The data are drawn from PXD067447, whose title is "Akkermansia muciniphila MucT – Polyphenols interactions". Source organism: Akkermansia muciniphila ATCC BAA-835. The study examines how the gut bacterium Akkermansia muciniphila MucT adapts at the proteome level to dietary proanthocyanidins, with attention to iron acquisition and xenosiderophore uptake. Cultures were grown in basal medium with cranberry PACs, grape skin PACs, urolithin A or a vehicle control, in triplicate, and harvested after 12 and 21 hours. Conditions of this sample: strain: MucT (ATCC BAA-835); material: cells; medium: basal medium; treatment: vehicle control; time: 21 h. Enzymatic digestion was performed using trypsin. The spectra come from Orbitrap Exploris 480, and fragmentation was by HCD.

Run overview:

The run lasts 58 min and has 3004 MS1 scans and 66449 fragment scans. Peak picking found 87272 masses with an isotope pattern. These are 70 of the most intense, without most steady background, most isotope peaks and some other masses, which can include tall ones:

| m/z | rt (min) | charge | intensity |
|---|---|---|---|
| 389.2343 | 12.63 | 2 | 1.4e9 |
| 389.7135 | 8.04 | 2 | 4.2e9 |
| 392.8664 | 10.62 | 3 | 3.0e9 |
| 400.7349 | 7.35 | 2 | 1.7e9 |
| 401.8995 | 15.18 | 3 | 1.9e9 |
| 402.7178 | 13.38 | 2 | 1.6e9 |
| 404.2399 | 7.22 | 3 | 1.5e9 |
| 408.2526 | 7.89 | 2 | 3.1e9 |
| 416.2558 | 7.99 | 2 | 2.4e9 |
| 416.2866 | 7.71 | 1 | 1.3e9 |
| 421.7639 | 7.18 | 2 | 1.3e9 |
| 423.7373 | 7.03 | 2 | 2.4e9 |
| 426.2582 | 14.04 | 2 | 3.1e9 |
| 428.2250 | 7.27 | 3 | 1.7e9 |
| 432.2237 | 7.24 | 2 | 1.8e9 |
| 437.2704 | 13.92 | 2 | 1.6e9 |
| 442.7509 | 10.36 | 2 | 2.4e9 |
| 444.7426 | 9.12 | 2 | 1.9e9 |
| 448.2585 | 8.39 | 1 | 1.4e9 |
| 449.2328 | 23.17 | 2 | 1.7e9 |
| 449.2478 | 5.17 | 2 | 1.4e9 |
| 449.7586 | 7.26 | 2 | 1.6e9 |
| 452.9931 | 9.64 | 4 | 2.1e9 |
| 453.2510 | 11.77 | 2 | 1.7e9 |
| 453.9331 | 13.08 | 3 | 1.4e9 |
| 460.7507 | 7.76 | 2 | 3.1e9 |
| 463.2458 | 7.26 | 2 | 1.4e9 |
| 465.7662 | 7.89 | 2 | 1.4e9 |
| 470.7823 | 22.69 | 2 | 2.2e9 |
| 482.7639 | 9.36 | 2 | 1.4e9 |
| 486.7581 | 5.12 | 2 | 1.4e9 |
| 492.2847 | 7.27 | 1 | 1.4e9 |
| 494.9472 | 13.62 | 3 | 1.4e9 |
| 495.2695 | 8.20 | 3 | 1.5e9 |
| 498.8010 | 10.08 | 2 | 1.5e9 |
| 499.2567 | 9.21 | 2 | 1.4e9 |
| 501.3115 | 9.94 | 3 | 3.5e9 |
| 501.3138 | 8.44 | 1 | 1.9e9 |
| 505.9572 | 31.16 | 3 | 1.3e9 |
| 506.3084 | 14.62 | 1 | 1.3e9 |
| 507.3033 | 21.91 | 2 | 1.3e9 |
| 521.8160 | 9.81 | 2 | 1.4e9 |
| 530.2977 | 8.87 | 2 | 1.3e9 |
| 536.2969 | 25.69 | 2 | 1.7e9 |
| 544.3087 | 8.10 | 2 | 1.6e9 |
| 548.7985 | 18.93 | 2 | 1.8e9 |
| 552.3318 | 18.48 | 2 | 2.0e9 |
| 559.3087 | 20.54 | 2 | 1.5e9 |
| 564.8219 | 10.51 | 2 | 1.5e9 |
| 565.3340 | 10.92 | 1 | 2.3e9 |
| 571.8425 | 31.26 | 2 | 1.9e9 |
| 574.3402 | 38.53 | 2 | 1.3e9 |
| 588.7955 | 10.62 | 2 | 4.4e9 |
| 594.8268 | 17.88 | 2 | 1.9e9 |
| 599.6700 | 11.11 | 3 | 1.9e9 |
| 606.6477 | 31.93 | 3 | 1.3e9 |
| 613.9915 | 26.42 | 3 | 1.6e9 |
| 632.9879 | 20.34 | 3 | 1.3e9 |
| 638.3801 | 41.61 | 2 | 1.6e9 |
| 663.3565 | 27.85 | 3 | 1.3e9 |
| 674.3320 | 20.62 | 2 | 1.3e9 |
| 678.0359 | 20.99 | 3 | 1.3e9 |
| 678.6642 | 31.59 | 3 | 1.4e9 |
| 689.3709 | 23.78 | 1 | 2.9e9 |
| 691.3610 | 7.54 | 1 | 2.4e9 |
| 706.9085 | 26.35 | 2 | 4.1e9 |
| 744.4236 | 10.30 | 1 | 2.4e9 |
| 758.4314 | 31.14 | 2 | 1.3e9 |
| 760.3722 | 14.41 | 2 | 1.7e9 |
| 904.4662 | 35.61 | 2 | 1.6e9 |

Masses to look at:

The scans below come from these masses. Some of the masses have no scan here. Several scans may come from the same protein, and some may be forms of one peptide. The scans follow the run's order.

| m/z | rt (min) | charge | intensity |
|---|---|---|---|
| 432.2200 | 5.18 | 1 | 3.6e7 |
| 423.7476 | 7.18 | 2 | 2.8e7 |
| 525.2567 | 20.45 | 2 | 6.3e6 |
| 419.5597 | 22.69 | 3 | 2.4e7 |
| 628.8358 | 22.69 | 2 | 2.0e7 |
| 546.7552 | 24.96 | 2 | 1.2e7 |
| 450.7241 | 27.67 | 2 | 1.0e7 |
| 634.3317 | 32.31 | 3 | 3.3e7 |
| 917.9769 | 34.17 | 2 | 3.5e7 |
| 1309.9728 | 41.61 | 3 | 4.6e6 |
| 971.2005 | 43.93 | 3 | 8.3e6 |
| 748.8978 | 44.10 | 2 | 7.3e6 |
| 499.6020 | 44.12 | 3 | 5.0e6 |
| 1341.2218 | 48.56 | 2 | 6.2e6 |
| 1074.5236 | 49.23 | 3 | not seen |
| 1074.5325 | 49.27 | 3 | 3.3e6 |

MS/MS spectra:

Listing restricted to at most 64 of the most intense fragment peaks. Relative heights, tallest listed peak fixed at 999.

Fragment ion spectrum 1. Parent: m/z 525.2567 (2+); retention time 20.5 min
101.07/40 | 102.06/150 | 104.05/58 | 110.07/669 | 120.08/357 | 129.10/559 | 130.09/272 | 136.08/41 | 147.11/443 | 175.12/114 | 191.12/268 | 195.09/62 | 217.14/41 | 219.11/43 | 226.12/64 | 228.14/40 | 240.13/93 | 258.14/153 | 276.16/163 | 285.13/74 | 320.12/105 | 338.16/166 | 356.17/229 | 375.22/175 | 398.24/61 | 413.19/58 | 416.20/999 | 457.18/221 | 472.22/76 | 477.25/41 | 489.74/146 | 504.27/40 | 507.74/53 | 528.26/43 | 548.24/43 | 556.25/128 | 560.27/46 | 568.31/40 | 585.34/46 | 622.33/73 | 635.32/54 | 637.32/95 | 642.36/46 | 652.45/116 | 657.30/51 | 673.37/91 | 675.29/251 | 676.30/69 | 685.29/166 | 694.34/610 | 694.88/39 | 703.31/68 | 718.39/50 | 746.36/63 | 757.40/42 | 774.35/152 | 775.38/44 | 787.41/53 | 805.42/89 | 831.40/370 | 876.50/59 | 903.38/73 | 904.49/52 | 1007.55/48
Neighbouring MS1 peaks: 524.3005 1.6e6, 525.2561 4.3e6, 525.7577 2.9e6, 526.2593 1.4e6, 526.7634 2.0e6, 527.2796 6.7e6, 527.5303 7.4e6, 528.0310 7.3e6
Assignment: AFHGFDVEK (0.99)
From: DNA-3-methyladenine glycosylase I (Amuc_1991, B2UP31)
Assignments:
E immonium	102.06
H immonium	110.07
F immonium	120.08
y1-18	129.10
y1-17	130.09
y1	147.11
a2	191.12
internal HG	195.09
b2	219.11
y2-18	258.14
y2	276.16
internal FH	285.13
internal GFD	320.12
b3-18	338.16
b3	356.17
y3	375.22
b4	413.19
y7^2	416.20
internal HGFD	457.18
y8^2	489.74
b5	560.27
y5	637.32
b6	675.29
y6	694.34
a7	746.36
b7	774.35
y7	831.40

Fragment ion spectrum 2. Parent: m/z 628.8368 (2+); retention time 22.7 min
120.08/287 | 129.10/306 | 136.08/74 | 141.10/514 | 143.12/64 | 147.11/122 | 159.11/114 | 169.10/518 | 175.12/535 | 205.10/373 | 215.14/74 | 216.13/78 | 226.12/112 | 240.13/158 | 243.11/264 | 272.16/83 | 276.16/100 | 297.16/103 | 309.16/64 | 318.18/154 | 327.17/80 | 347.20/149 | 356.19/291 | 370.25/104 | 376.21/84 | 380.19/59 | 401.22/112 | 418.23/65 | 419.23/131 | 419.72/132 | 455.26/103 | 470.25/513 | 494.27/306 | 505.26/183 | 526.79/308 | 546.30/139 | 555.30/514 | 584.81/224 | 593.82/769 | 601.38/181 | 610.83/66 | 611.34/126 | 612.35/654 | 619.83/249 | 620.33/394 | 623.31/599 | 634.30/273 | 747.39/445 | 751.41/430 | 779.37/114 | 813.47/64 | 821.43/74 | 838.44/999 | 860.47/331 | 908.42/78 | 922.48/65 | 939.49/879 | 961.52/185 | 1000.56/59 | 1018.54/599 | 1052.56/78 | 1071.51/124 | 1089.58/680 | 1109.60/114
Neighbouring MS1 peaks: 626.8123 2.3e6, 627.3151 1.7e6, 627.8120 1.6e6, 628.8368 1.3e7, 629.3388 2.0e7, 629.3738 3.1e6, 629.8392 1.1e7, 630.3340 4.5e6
Assignment: FGLTSKEFATR (0.99)
From: Aminotransferase (Amuc_1771, B2UMN3)
Assignments:
F immonium	120.08
y1	175.12
b2	205.10
internal LT	215.14
internal SK	216.13
internal GLT	272.16
b3	318.18
y6^2	376.21
b4-18	401.22
b4	419.23
y7^2	419.72
y8^2	470.25
y4	494.27
y9^2	526.79
y10-18^2	546.30
y10^2	555.30
precursor-18^2	619.83
y5	623.31
y6	751.41
y7	838.44
y8	939.49
y10	1109.60

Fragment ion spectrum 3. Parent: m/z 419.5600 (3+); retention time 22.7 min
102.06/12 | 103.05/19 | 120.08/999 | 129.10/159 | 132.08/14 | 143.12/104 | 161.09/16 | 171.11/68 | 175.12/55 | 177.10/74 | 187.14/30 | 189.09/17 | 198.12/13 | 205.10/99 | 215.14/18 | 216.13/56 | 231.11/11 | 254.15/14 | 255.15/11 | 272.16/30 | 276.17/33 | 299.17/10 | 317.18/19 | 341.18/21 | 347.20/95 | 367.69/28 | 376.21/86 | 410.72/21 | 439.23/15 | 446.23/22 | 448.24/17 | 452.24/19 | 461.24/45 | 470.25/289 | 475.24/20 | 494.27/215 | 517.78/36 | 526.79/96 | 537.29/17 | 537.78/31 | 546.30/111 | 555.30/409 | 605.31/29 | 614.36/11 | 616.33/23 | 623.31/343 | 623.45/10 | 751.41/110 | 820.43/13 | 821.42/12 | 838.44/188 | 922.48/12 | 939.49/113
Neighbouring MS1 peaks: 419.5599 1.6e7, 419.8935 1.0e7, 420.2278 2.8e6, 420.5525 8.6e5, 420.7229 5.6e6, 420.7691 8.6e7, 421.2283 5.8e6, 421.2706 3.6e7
The same neutral mass as scan 2, in a different charge state and at about the same time. Recurring here: scan 2's y5, y6, y6^2, y7, y8, y8^2, y9^2 and y10^2.
Assignment: FGLTSKEFATR (0.99)
From: Aminotransferase (Amuc_1771, B2UMN3)
Assignments:
E immonium	102.06
F immonium	120.08
internal GL-28	143.12
internal TS-28	161.09
internal GL	171.11
y1	175.12
a2	177.10
internal LT-28	187.14
internal TS	189.09
internal SK-18	198.12
b2	205.10
internal LT	215.14
internal SK	216.13
internal GLT-18	254.15
internal GLT	272.16
y2	276.17
internal TSK-18	299.17
internal TSK	317.18
y3	347.20
y6-17^2	367.69
y6^2	376.21
y7-18^2	410.72
internal TSKE	446.23
y8-18^2	461.24
y8^2	470.25
y4	494.27
y9-18^2	517.78
y9^2	526.79
y10-18^2	546.30
y10^2	555.30
y5-18	605.31
y5	623.31
y6	751.41
y7-18	820.43
y7-17	821.42
y7	838.44
y8	939.49

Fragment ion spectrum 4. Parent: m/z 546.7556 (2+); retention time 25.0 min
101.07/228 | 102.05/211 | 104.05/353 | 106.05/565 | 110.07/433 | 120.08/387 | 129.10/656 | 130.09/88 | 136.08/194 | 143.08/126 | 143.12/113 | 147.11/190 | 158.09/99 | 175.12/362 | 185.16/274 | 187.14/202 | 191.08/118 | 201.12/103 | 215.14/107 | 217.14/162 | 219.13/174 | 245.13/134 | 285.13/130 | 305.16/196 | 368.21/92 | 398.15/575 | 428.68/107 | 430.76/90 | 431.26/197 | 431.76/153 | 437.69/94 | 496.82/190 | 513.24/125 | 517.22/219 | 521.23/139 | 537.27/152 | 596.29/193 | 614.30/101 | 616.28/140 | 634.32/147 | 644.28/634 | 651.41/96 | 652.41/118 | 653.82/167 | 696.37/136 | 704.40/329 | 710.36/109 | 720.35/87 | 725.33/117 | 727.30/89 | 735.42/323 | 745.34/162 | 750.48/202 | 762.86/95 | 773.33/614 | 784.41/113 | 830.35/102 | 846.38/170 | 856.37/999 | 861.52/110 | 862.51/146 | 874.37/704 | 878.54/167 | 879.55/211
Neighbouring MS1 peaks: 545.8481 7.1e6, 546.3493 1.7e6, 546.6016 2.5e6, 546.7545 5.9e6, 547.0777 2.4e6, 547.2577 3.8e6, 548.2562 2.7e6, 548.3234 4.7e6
Assignment: MEHFVETLS (0.99)
From: Aminotransferase (Amuc_1771, B2UMN3)
Assignments:
E immonium	102.05
M immonium	104.05
y1	106.05
H immonium	110.07
F immonium	120.08
internal TL-28	187.14
y2-18	201.12
internal TL	215.14
y2	219.13
internal HF	285.13
b3	398.15
b7-18^2	428.68
b7^2	437.69
internal EHFV	513.24
b5	644.28
b6	773.33
a7	846.38
b7-18	856.37
b7	874.37

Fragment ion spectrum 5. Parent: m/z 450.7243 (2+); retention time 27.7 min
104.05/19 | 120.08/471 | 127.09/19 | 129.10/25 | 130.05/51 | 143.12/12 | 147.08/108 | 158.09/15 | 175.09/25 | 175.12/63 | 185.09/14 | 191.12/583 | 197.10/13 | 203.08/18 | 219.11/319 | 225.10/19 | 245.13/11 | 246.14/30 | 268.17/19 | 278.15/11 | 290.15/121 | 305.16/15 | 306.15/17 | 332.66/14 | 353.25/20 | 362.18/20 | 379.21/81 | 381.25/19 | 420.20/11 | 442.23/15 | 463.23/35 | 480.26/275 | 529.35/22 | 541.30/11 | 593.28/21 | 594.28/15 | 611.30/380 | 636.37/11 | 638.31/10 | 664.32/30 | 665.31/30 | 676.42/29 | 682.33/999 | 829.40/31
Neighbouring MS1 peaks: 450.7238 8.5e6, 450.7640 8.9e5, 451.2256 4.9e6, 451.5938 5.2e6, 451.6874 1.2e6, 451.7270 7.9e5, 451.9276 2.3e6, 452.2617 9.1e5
Assignment: AFAMTGFR (0.99)
From: Aminotransferase (Amuc_1771, B2UMN3)
Assignments:
M immonium	104.05
F immonium	120.08
y1-17	158.09
internal AM-28	175.09
y1	175.12
a2	191.12
internal AM	203.08
b2	219.11
b3	290.15
y5^2	306.15
y6-18^2	332.66
y3-17	362.18
y3	379.21
y4-17	463.23
y4	480.26
y5-18	593.28
y5	611.30
y6-18	664.32
y6-17	665.31
y6	682.33
y7	829.40

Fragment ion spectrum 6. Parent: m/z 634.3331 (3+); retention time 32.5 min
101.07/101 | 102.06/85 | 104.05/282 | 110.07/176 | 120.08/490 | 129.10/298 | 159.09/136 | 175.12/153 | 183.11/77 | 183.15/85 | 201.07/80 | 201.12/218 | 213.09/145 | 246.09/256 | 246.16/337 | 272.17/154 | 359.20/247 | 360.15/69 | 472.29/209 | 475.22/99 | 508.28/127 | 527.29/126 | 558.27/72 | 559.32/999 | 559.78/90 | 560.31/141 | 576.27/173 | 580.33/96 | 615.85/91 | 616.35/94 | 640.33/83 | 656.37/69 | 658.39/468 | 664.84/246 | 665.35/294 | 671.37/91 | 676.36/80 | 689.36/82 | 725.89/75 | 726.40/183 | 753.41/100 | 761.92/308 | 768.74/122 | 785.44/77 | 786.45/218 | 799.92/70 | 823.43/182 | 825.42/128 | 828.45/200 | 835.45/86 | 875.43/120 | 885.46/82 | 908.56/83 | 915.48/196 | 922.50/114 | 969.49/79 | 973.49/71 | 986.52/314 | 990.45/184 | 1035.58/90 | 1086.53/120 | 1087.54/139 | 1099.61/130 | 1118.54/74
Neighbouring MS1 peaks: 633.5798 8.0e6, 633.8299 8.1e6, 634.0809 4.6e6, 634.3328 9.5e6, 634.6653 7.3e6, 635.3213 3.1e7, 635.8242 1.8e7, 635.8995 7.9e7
Assignment: MNWQNKIAEQVSSIPR (0.90)
From: Aminotransferase (Amuc_1771, B2UMN3)
Assignments:
Q immonium	101.07
E immonium	102.06
M immonium	104.05
W immonium	159.09
y1	175.12
b2	246.09
y2	272.17
y4	472.29
b9^2	558.27
y5	559.32
y6	658.39
y12^2	671.37
y13-18^2	726.40
y7	786.45
y14^2	828.45
y15^2	885.46
y9-17	969.49
y9	986.52
y10	1099.61
Likely co-fragmented peptide: EVLMRVDFNVPLKDGEITNDAR (4+), giving y2 246.16, y4 475.22, y5 576.27, y6 689.36, y8 875.43, y9 990.45, y10 1118.54

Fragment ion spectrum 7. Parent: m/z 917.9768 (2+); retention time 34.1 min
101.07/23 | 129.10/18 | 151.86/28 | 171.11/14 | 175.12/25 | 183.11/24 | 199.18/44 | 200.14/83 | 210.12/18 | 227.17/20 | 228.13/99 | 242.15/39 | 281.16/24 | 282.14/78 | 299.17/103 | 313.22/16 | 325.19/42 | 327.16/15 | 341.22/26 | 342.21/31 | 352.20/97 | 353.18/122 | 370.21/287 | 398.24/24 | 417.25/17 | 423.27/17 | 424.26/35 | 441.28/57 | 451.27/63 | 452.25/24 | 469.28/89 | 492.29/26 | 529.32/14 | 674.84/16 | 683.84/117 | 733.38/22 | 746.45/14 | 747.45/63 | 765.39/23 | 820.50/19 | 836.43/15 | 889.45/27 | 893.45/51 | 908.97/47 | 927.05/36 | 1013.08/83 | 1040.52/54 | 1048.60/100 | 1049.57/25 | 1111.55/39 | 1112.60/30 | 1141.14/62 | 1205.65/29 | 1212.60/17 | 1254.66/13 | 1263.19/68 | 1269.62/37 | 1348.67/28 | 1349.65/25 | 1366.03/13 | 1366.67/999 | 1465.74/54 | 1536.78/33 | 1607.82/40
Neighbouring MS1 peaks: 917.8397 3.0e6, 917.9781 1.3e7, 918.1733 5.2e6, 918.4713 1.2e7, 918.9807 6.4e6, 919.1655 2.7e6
Assignment: QVAAVPGTAFGASGEGFLR (0.99)
From: Aminotransferase (Amuc_1771, B2UMN3)
Assignments:
a1	101.07
internal VA	171.11
y1	175.12
a2	200.14
b2-18	210.12
b2	228.13
internal VAA	242.15
b3-18	281.16
b3-17	282.14
b3	299.17
internal AVPG	325.19
internal VAAV	341.22
b4-18	352.20
b4-17	353.18
b4	370.21
a5	441.28
b5-18	451.27
b5-17	452.25
b5	469.28
y4	492.29
y14-18^2	674.84
y14^2	683.84
y15^2	733.38
y7	765.39
y8	836.43
y9	893.45
precursor-18^2	908.97
y10	1040.52
y11	1111.55
y12	1212.60
y13	1269.62
y14-18	1348.67
y14-17	1349.65
y14	1366.67
y15	1465.74
y16	1536.78
y17	1607.82

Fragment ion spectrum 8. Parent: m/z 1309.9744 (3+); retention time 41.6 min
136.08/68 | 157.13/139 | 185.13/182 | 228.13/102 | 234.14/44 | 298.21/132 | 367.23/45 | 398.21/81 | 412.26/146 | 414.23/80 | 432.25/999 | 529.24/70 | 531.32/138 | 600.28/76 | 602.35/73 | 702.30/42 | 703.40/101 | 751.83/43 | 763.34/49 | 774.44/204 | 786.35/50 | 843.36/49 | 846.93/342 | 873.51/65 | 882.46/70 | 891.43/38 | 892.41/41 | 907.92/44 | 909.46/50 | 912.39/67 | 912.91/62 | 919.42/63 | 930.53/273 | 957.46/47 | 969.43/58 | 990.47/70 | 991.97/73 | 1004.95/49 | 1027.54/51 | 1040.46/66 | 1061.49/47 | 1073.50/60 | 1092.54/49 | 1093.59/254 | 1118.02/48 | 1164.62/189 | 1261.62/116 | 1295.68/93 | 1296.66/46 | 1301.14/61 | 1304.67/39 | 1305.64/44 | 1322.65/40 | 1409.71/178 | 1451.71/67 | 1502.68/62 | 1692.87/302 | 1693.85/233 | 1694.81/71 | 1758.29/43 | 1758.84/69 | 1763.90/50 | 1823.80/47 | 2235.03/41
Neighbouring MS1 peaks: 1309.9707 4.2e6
Assignment: AILNPGDEVLYHEPCYVSYAPSVNMAYGVATAVPTSK with an M+1 precursor (0.99)
From: Aminotransferase (Amuc_1771, B2UMN3)
Assignments:
Y immonium	136.08
a2	157.13
b2	185.13
internal LN	228.13
y2	234.14
b3	298.21
internal PSVN	398.21
b4	412.26
y4-18	414.23
y4	432.25
internal PSVNM	529.24
y5	531.32
internal PSVNMA	600.28
y6	602.35
y7	703.40
y8	774.44
y17^2	846.93
y9	873.51
y18^2	882.46
b16^2	907.92
b9	909.46
y10	930.53
b17^2	957.46
b18-18^2	991.97
b19-18^2	1073.50
y11	1093.59
b20^2	1118.02
y12	1164.62
y13	1295.68
b12-18	1304.67
b12-17	1305.64
b12	1322.65
y14	1409.71
b13	1451.71
y17	1692.87
y18	1763.90
b20	2235.03

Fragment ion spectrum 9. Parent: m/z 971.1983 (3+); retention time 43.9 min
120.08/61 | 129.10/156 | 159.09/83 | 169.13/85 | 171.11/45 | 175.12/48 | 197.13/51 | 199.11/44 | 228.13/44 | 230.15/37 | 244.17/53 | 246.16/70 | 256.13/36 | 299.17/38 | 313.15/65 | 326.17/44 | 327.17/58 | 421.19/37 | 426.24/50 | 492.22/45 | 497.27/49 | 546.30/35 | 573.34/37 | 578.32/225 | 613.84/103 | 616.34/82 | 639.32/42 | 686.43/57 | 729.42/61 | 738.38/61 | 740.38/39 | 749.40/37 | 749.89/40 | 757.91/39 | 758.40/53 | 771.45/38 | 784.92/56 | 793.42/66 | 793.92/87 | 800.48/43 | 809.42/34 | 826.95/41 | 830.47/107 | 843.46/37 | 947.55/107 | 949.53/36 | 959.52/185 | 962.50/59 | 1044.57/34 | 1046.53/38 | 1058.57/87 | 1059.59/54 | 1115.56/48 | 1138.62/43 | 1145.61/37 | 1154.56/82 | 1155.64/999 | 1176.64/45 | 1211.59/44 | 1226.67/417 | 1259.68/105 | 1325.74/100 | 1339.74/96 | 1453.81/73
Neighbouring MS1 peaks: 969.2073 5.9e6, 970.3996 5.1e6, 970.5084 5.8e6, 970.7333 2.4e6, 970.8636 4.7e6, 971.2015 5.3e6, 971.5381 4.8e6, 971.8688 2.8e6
Assignment: TKVLMLNFPTNPTGAVAPVETLQEIAR with an M+1 precursor (0.90)
From: Aminotransferase (Amuc_1771, B2UMN3)
Assignments:
F immonium	120.08
internal PV-28	169.13
internal AV	171.11
y1	175.12
internal PV	197.13
internal PT	199.11
internal LN	228.13
b2	230.15
y2	246.16
internal PTG	256.13
internal GAVA	299.17
internal PTN	313.15
internal PTGA	327.17
internal PTGAV	426.24
internal PTGAVA	497.27
b5	573.34
y10^2	578.32
y11^2	613.84
y5	616.34
b6	686.43
y6	729.42
b14-17^2	749.40
b14^2	757.91
b15^2	793.42
b15^2+i	793.92
b7	800.48
y7	830.47
b8	947.55
y8	959.52
y9	1058.57
y10-17	1138.62
y10	1155.64
y11	1226.67
b11	1259.68
y12	1325.74
y14	1453.81

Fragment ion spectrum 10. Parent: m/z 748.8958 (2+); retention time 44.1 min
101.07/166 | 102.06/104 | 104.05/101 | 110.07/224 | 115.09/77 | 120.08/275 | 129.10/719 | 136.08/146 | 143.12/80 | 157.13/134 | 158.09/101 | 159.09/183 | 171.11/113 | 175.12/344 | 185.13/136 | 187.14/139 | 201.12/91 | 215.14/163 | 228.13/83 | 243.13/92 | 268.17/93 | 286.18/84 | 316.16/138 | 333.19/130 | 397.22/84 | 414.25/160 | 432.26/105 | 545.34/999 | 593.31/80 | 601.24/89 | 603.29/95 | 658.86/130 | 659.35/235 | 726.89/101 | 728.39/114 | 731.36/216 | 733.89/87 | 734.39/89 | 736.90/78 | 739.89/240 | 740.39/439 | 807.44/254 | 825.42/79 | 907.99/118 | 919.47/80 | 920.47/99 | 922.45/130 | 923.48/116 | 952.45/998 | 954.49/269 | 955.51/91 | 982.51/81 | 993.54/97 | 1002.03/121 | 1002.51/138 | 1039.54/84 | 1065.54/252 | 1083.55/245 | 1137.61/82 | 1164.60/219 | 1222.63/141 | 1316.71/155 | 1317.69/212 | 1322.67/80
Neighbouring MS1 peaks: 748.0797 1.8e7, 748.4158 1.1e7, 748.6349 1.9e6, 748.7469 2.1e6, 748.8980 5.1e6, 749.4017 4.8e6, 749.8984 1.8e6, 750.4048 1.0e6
Assignment: SGIREFFDLVTGR (0.99)
From: Aminotransferase (Amuc_1771, B2UMN3)
Assignments:
E immonium	102.06
F immonium	120.08
internal GI-28	143.12
y1-17	158.09
internal GI	171.11
y1	175.12
internal VT	201.12
y3-17	316.16
y3	333.19
b4-17	397.22
b4	414.25
y4	432.26
y5	545.34
precursor-18^2	739.89
precursor-17^2	740.39
y7	807.44
b8	952.45
b9	1065.54
y9	1083.55
b10	1164.60
y10-17	1222.63
b12	1322.67

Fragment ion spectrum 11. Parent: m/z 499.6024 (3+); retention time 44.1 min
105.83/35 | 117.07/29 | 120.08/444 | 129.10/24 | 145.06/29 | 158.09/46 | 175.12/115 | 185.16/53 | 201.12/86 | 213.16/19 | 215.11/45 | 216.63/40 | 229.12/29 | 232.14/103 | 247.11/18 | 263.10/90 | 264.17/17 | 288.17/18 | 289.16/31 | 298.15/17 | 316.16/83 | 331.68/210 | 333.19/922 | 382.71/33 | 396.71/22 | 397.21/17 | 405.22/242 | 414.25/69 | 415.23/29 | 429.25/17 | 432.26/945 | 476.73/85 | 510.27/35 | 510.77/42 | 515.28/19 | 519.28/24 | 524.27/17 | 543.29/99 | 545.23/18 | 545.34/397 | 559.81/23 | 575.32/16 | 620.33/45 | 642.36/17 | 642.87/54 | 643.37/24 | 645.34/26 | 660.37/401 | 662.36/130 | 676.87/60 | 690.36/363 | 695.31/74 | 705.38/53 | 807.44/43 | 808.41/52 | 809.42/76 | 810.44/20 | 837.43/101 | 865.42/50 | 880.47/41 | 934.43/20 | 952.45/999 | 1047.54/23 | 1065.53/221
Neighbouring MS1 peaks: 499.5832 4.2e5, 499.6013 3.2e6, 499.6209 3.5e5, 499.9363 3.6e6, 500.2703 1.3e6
The same neutral mass as scan 10, at another charge and at about the same time. Shared peaks include scan 10's b4, b8, b9, y1, y3, y4, y5 and y7.
Assignment: SGIREFFDLVTGR (0.99)
From: Aminotransferase (Amuc_1771, B2UMN3)
Assignments:
a2	117.07
F immonium	120.08
b2	145.06
y1-17	158.09
y1	175.12
internal LV-28	185.16
internal VT	201.12
internal LV	213.16
y2-17	215.11
y4^2	216.63
internal DL	229.12
y2	232.14
internal FD	263.10
y5-18^2	264.17
y3-17	316.16
y3	333.19
b4-17	397.21
b4	414.25
y4-17	415.23
y4	432.26
b8^2	476.73
b9-18^2	524.27
b5	543.29
y5	545.34
y10^2	620.33
y6-18	642.36
y6	660.37
a6	662.36
y11^2	676.87
b6	690.36
y12^2	705.38
y7	807.44
b7	837.43
b8	952.45
b9	1065.53

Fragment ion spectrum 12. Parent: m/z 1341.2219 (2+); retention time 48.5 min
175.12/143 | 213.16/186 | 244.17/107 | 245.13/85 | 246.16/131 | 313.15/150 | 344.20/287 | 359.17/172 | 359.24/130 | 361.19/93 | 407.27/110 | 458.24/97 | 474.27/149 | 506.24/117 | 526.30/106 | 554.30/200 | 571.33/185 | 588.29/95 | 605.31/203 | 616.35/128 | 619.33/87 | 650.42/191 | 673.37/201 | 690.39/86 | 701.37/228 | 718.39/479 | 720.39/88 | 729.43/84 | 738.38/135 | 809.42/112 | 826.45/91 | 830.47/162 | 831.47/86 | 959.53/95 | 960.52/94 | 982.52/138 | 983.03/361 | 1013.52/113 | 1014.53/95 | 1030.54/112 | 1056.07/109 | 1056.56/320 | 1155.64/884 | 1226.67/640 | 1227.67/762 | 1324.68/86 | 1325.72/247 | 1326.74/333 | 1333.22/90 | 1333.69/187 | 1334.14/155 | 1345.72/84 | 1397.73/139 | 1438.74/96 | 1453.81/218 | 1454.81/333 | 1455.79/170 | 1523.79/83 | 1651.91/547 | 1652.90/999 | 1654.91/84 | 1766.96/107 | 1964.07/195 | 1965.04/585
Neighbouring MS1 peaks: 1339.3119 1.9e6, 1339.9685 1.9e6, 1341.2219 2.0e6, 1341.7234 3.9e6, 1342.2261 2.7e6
Assignment: VLMLNFPTNPTGAVAPVETLQEIAR (0.99)
From: Aminotransferase (Amuc_1771, B2UMN3)
Assignments:
y1	175.12
b2	213.16
internal LM	245.13
y2	246.16
internal PTN	313.15
b3	344.20
internal MLN	359.17
y3	359.24
internal MLNF	506.24
b5-17	554.30
b5	571.33
y5	616.35
y13-17^2	690.39
b6-17	701.37
b6	718.39
y6	729.43
y16^2	826.45
y7	830.47
y8	959.53
y19^2	982.52
b9-17	1013.52
b9	1030.54
y20^2	1056.07
y10	1155.64
y11	1226.67
y11+i	1227.67
y12	1325.72
b14-17	1438.74
y14	1453.81
y14+i	1454.81
b14	1455.79
y16	1651.91
y16+i	1652.90
y19	1964.07

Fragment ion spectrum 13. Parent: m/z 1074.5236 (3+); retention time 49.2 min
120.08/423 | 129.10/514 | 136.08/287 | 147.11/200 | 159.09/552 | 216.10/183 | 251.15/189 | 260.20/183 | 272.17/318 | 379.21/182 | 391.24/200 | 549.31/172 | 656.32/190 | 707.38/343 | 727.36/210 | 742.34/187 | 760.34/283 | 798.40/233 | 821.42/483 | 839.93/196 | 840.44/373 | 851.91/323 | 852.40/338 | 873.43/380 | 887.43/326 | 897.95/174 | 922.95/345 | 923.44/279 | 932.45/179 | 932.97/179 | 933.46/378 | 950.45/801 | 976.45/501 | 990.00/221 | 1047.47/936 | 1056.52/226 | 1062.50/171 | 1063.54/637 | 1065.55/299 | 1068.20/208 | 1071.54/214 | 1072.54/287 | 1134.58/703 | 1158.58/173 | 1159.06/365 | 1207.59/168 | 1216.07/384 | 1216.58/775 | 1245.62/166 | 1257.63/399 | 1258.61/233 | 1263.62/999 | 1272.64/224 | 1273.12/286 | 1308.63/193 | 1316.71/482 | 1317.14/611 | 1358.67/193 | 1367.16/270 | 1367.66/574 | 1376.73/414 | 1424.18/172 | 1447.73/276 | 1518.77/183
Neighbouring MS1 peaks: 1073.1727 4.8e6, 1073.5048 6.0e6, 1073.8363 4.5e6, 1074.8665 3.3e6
Assignment: IHQYSMLCAPITSQEAAIEALENGTSAMLK with an M+1 precursor (0.80); alternatively IHQYSMLCAPITSQ[Deamidated]EAAIEALENGTSAMLK (0.10)
From: Aminotransferase (Amuc_1771, B2UMN3)
Assignments for the first candidate:
y1-18	129.10
Y immonium	136.08
y1	147.11
internal SQ	216.10
b2	251.15
y2	260.20
b3	379.21
y3	391.24
y5	549.31
y7	707.38
b6-18	742.34
b6	760.34
y8	821.42
b15^2	851.91
b7	873.43
b16^2	887.43
b17^2	922.95
y18-17^2	923.44
y9-18	932.45
y9-18+i	933.46
y9	950.45
b8	976.45
b9	1047.47
y10	1063.54
precursor-18^3	1068.20
y11	1134.58
y12-18	1245.62
b11	1257.63
y12	1263.62
b12	1358.67
y13	1376.73
y14	1447.73
y15	1518.77

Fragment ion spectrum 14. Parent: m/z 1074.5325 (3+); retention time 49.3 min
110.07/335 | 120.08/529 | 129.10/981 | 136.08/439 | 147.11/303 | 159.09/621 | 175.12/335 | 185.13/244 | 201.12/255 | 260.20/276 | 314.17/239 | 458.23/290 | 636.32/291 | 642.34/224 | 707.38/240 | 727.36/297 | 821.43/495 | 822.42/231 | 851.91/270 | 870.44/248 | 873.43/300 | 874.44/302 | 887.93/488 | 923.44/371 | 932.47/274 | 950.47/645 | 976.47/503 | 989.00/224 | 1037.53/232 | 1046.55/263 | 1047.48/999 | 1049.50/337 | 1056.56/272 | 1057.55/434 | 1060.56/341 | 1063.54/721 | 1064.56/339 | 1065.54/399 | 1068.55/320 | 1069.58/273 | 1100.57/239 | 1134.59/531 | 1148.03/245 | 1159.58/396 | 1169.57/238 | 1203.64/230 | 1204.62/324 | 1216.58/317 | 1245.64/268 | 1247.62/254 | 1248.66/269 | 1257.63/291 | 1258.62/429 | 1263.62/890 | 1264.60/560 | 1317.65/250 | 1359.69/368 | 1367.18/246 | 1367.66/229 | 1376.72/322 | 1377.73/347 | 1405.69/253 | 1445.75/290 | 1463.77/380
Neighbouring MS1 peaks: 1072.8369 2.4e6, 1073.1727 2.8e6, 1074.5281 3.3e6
Assignment: IHQYSMLCAPITSQEAAIEALENGTSAMLK with an M+1 precursor (0.90)
From: Aminotransferase (Amuc_1771, B2UMN3)
Assignments:
H immonium	110.07
y1-18	129.10
Y immonium	136.08
y1	147.11
y2	260.20
internal AIE	314.17
y7	707.38
y8	821.43
b15^2	851.91
b7	873.43
y18-17^2	923.44
y9	950.47
b9	1047.48
y10	1063.54
y11	1134.59
b11	1257.63
y12	1263.62
y13-17	1359.69
y13	1376.72
y13+i	1377.73

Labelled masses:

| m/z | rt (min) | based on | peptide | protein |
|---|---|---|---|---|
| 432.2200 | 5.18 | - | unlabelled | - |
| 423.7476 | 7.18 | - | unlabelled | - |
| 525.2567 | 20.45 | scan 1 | AFHGFDVEK | DNA-3-methyladenine glycosylase I (B2UP31) |
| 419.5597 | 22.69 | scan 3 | FGLTSKEFATR | Aminotransferase (B2UMN3) |
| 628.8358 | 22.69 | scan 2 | FGLTSKEFATR | Aminotransferase (B2UMN3) |
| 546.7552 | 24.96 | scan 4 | MEHFVETLS | Aminotransferase (B2UMN3) |
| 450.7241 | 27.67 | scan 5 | AFAMTGFR | Aminotransferase (B2UMN3) |
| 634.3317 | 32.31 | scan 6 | MNWQNKIAEQVSSIPR | Aminotransferase (B2UMN3) |
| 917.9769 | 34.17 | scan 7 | QVAAVPGTAFGASGEGFLR | Aminotransferase (B2UMN3) |
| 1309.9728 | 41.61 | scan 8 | AILNPGDEVLYHEPCYVSYAPSVNMAYGVATAVPTSK with an M+1 precursor | Aminotransferase (B2UMN3) |
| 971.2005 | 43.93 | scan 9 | TKVLMLNFPTNPTGAVAPVETLQEIAR with an M+1 precursor | Aminotransferase (B2UMN3) |
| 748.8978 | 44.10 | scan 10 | SGIREFFDLVTGR | Aminotransferase (B2UMN3) |
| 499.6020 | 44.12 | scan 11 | SGIREFFDLVTGR | Aminotransferase (B2UMN3) |
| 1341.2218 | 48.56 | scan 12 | VLMLNFPTNPTGAVAPVETLQEIAR | Aminotransferase (B2UMN3) |
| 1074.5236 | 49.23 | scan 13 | IHQYSMLCAPITSQEAAIEALENGTSAMLK with an M+1 precursor (uncertain) | Aminotransferase (B2UMN3) |
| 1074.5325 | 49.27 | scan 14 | IHQYSMLCAPITSQEAAIEALENGTSAMLK with an M+1 precursor | Aminotransferase (B2UMN3) |

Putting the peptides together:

- Scans 2, 3, 4, 5, 6, 7, 8, 9, 10, 11, 12, 13 and 14: 10 peptides of Aminotransferase (Amuc_1771, B2UMN3). These scans cover residues 3-31, 112-148, 167-193, 240-247, 264-293, 332-342, 348-366 and 383-391 of its 391 residues.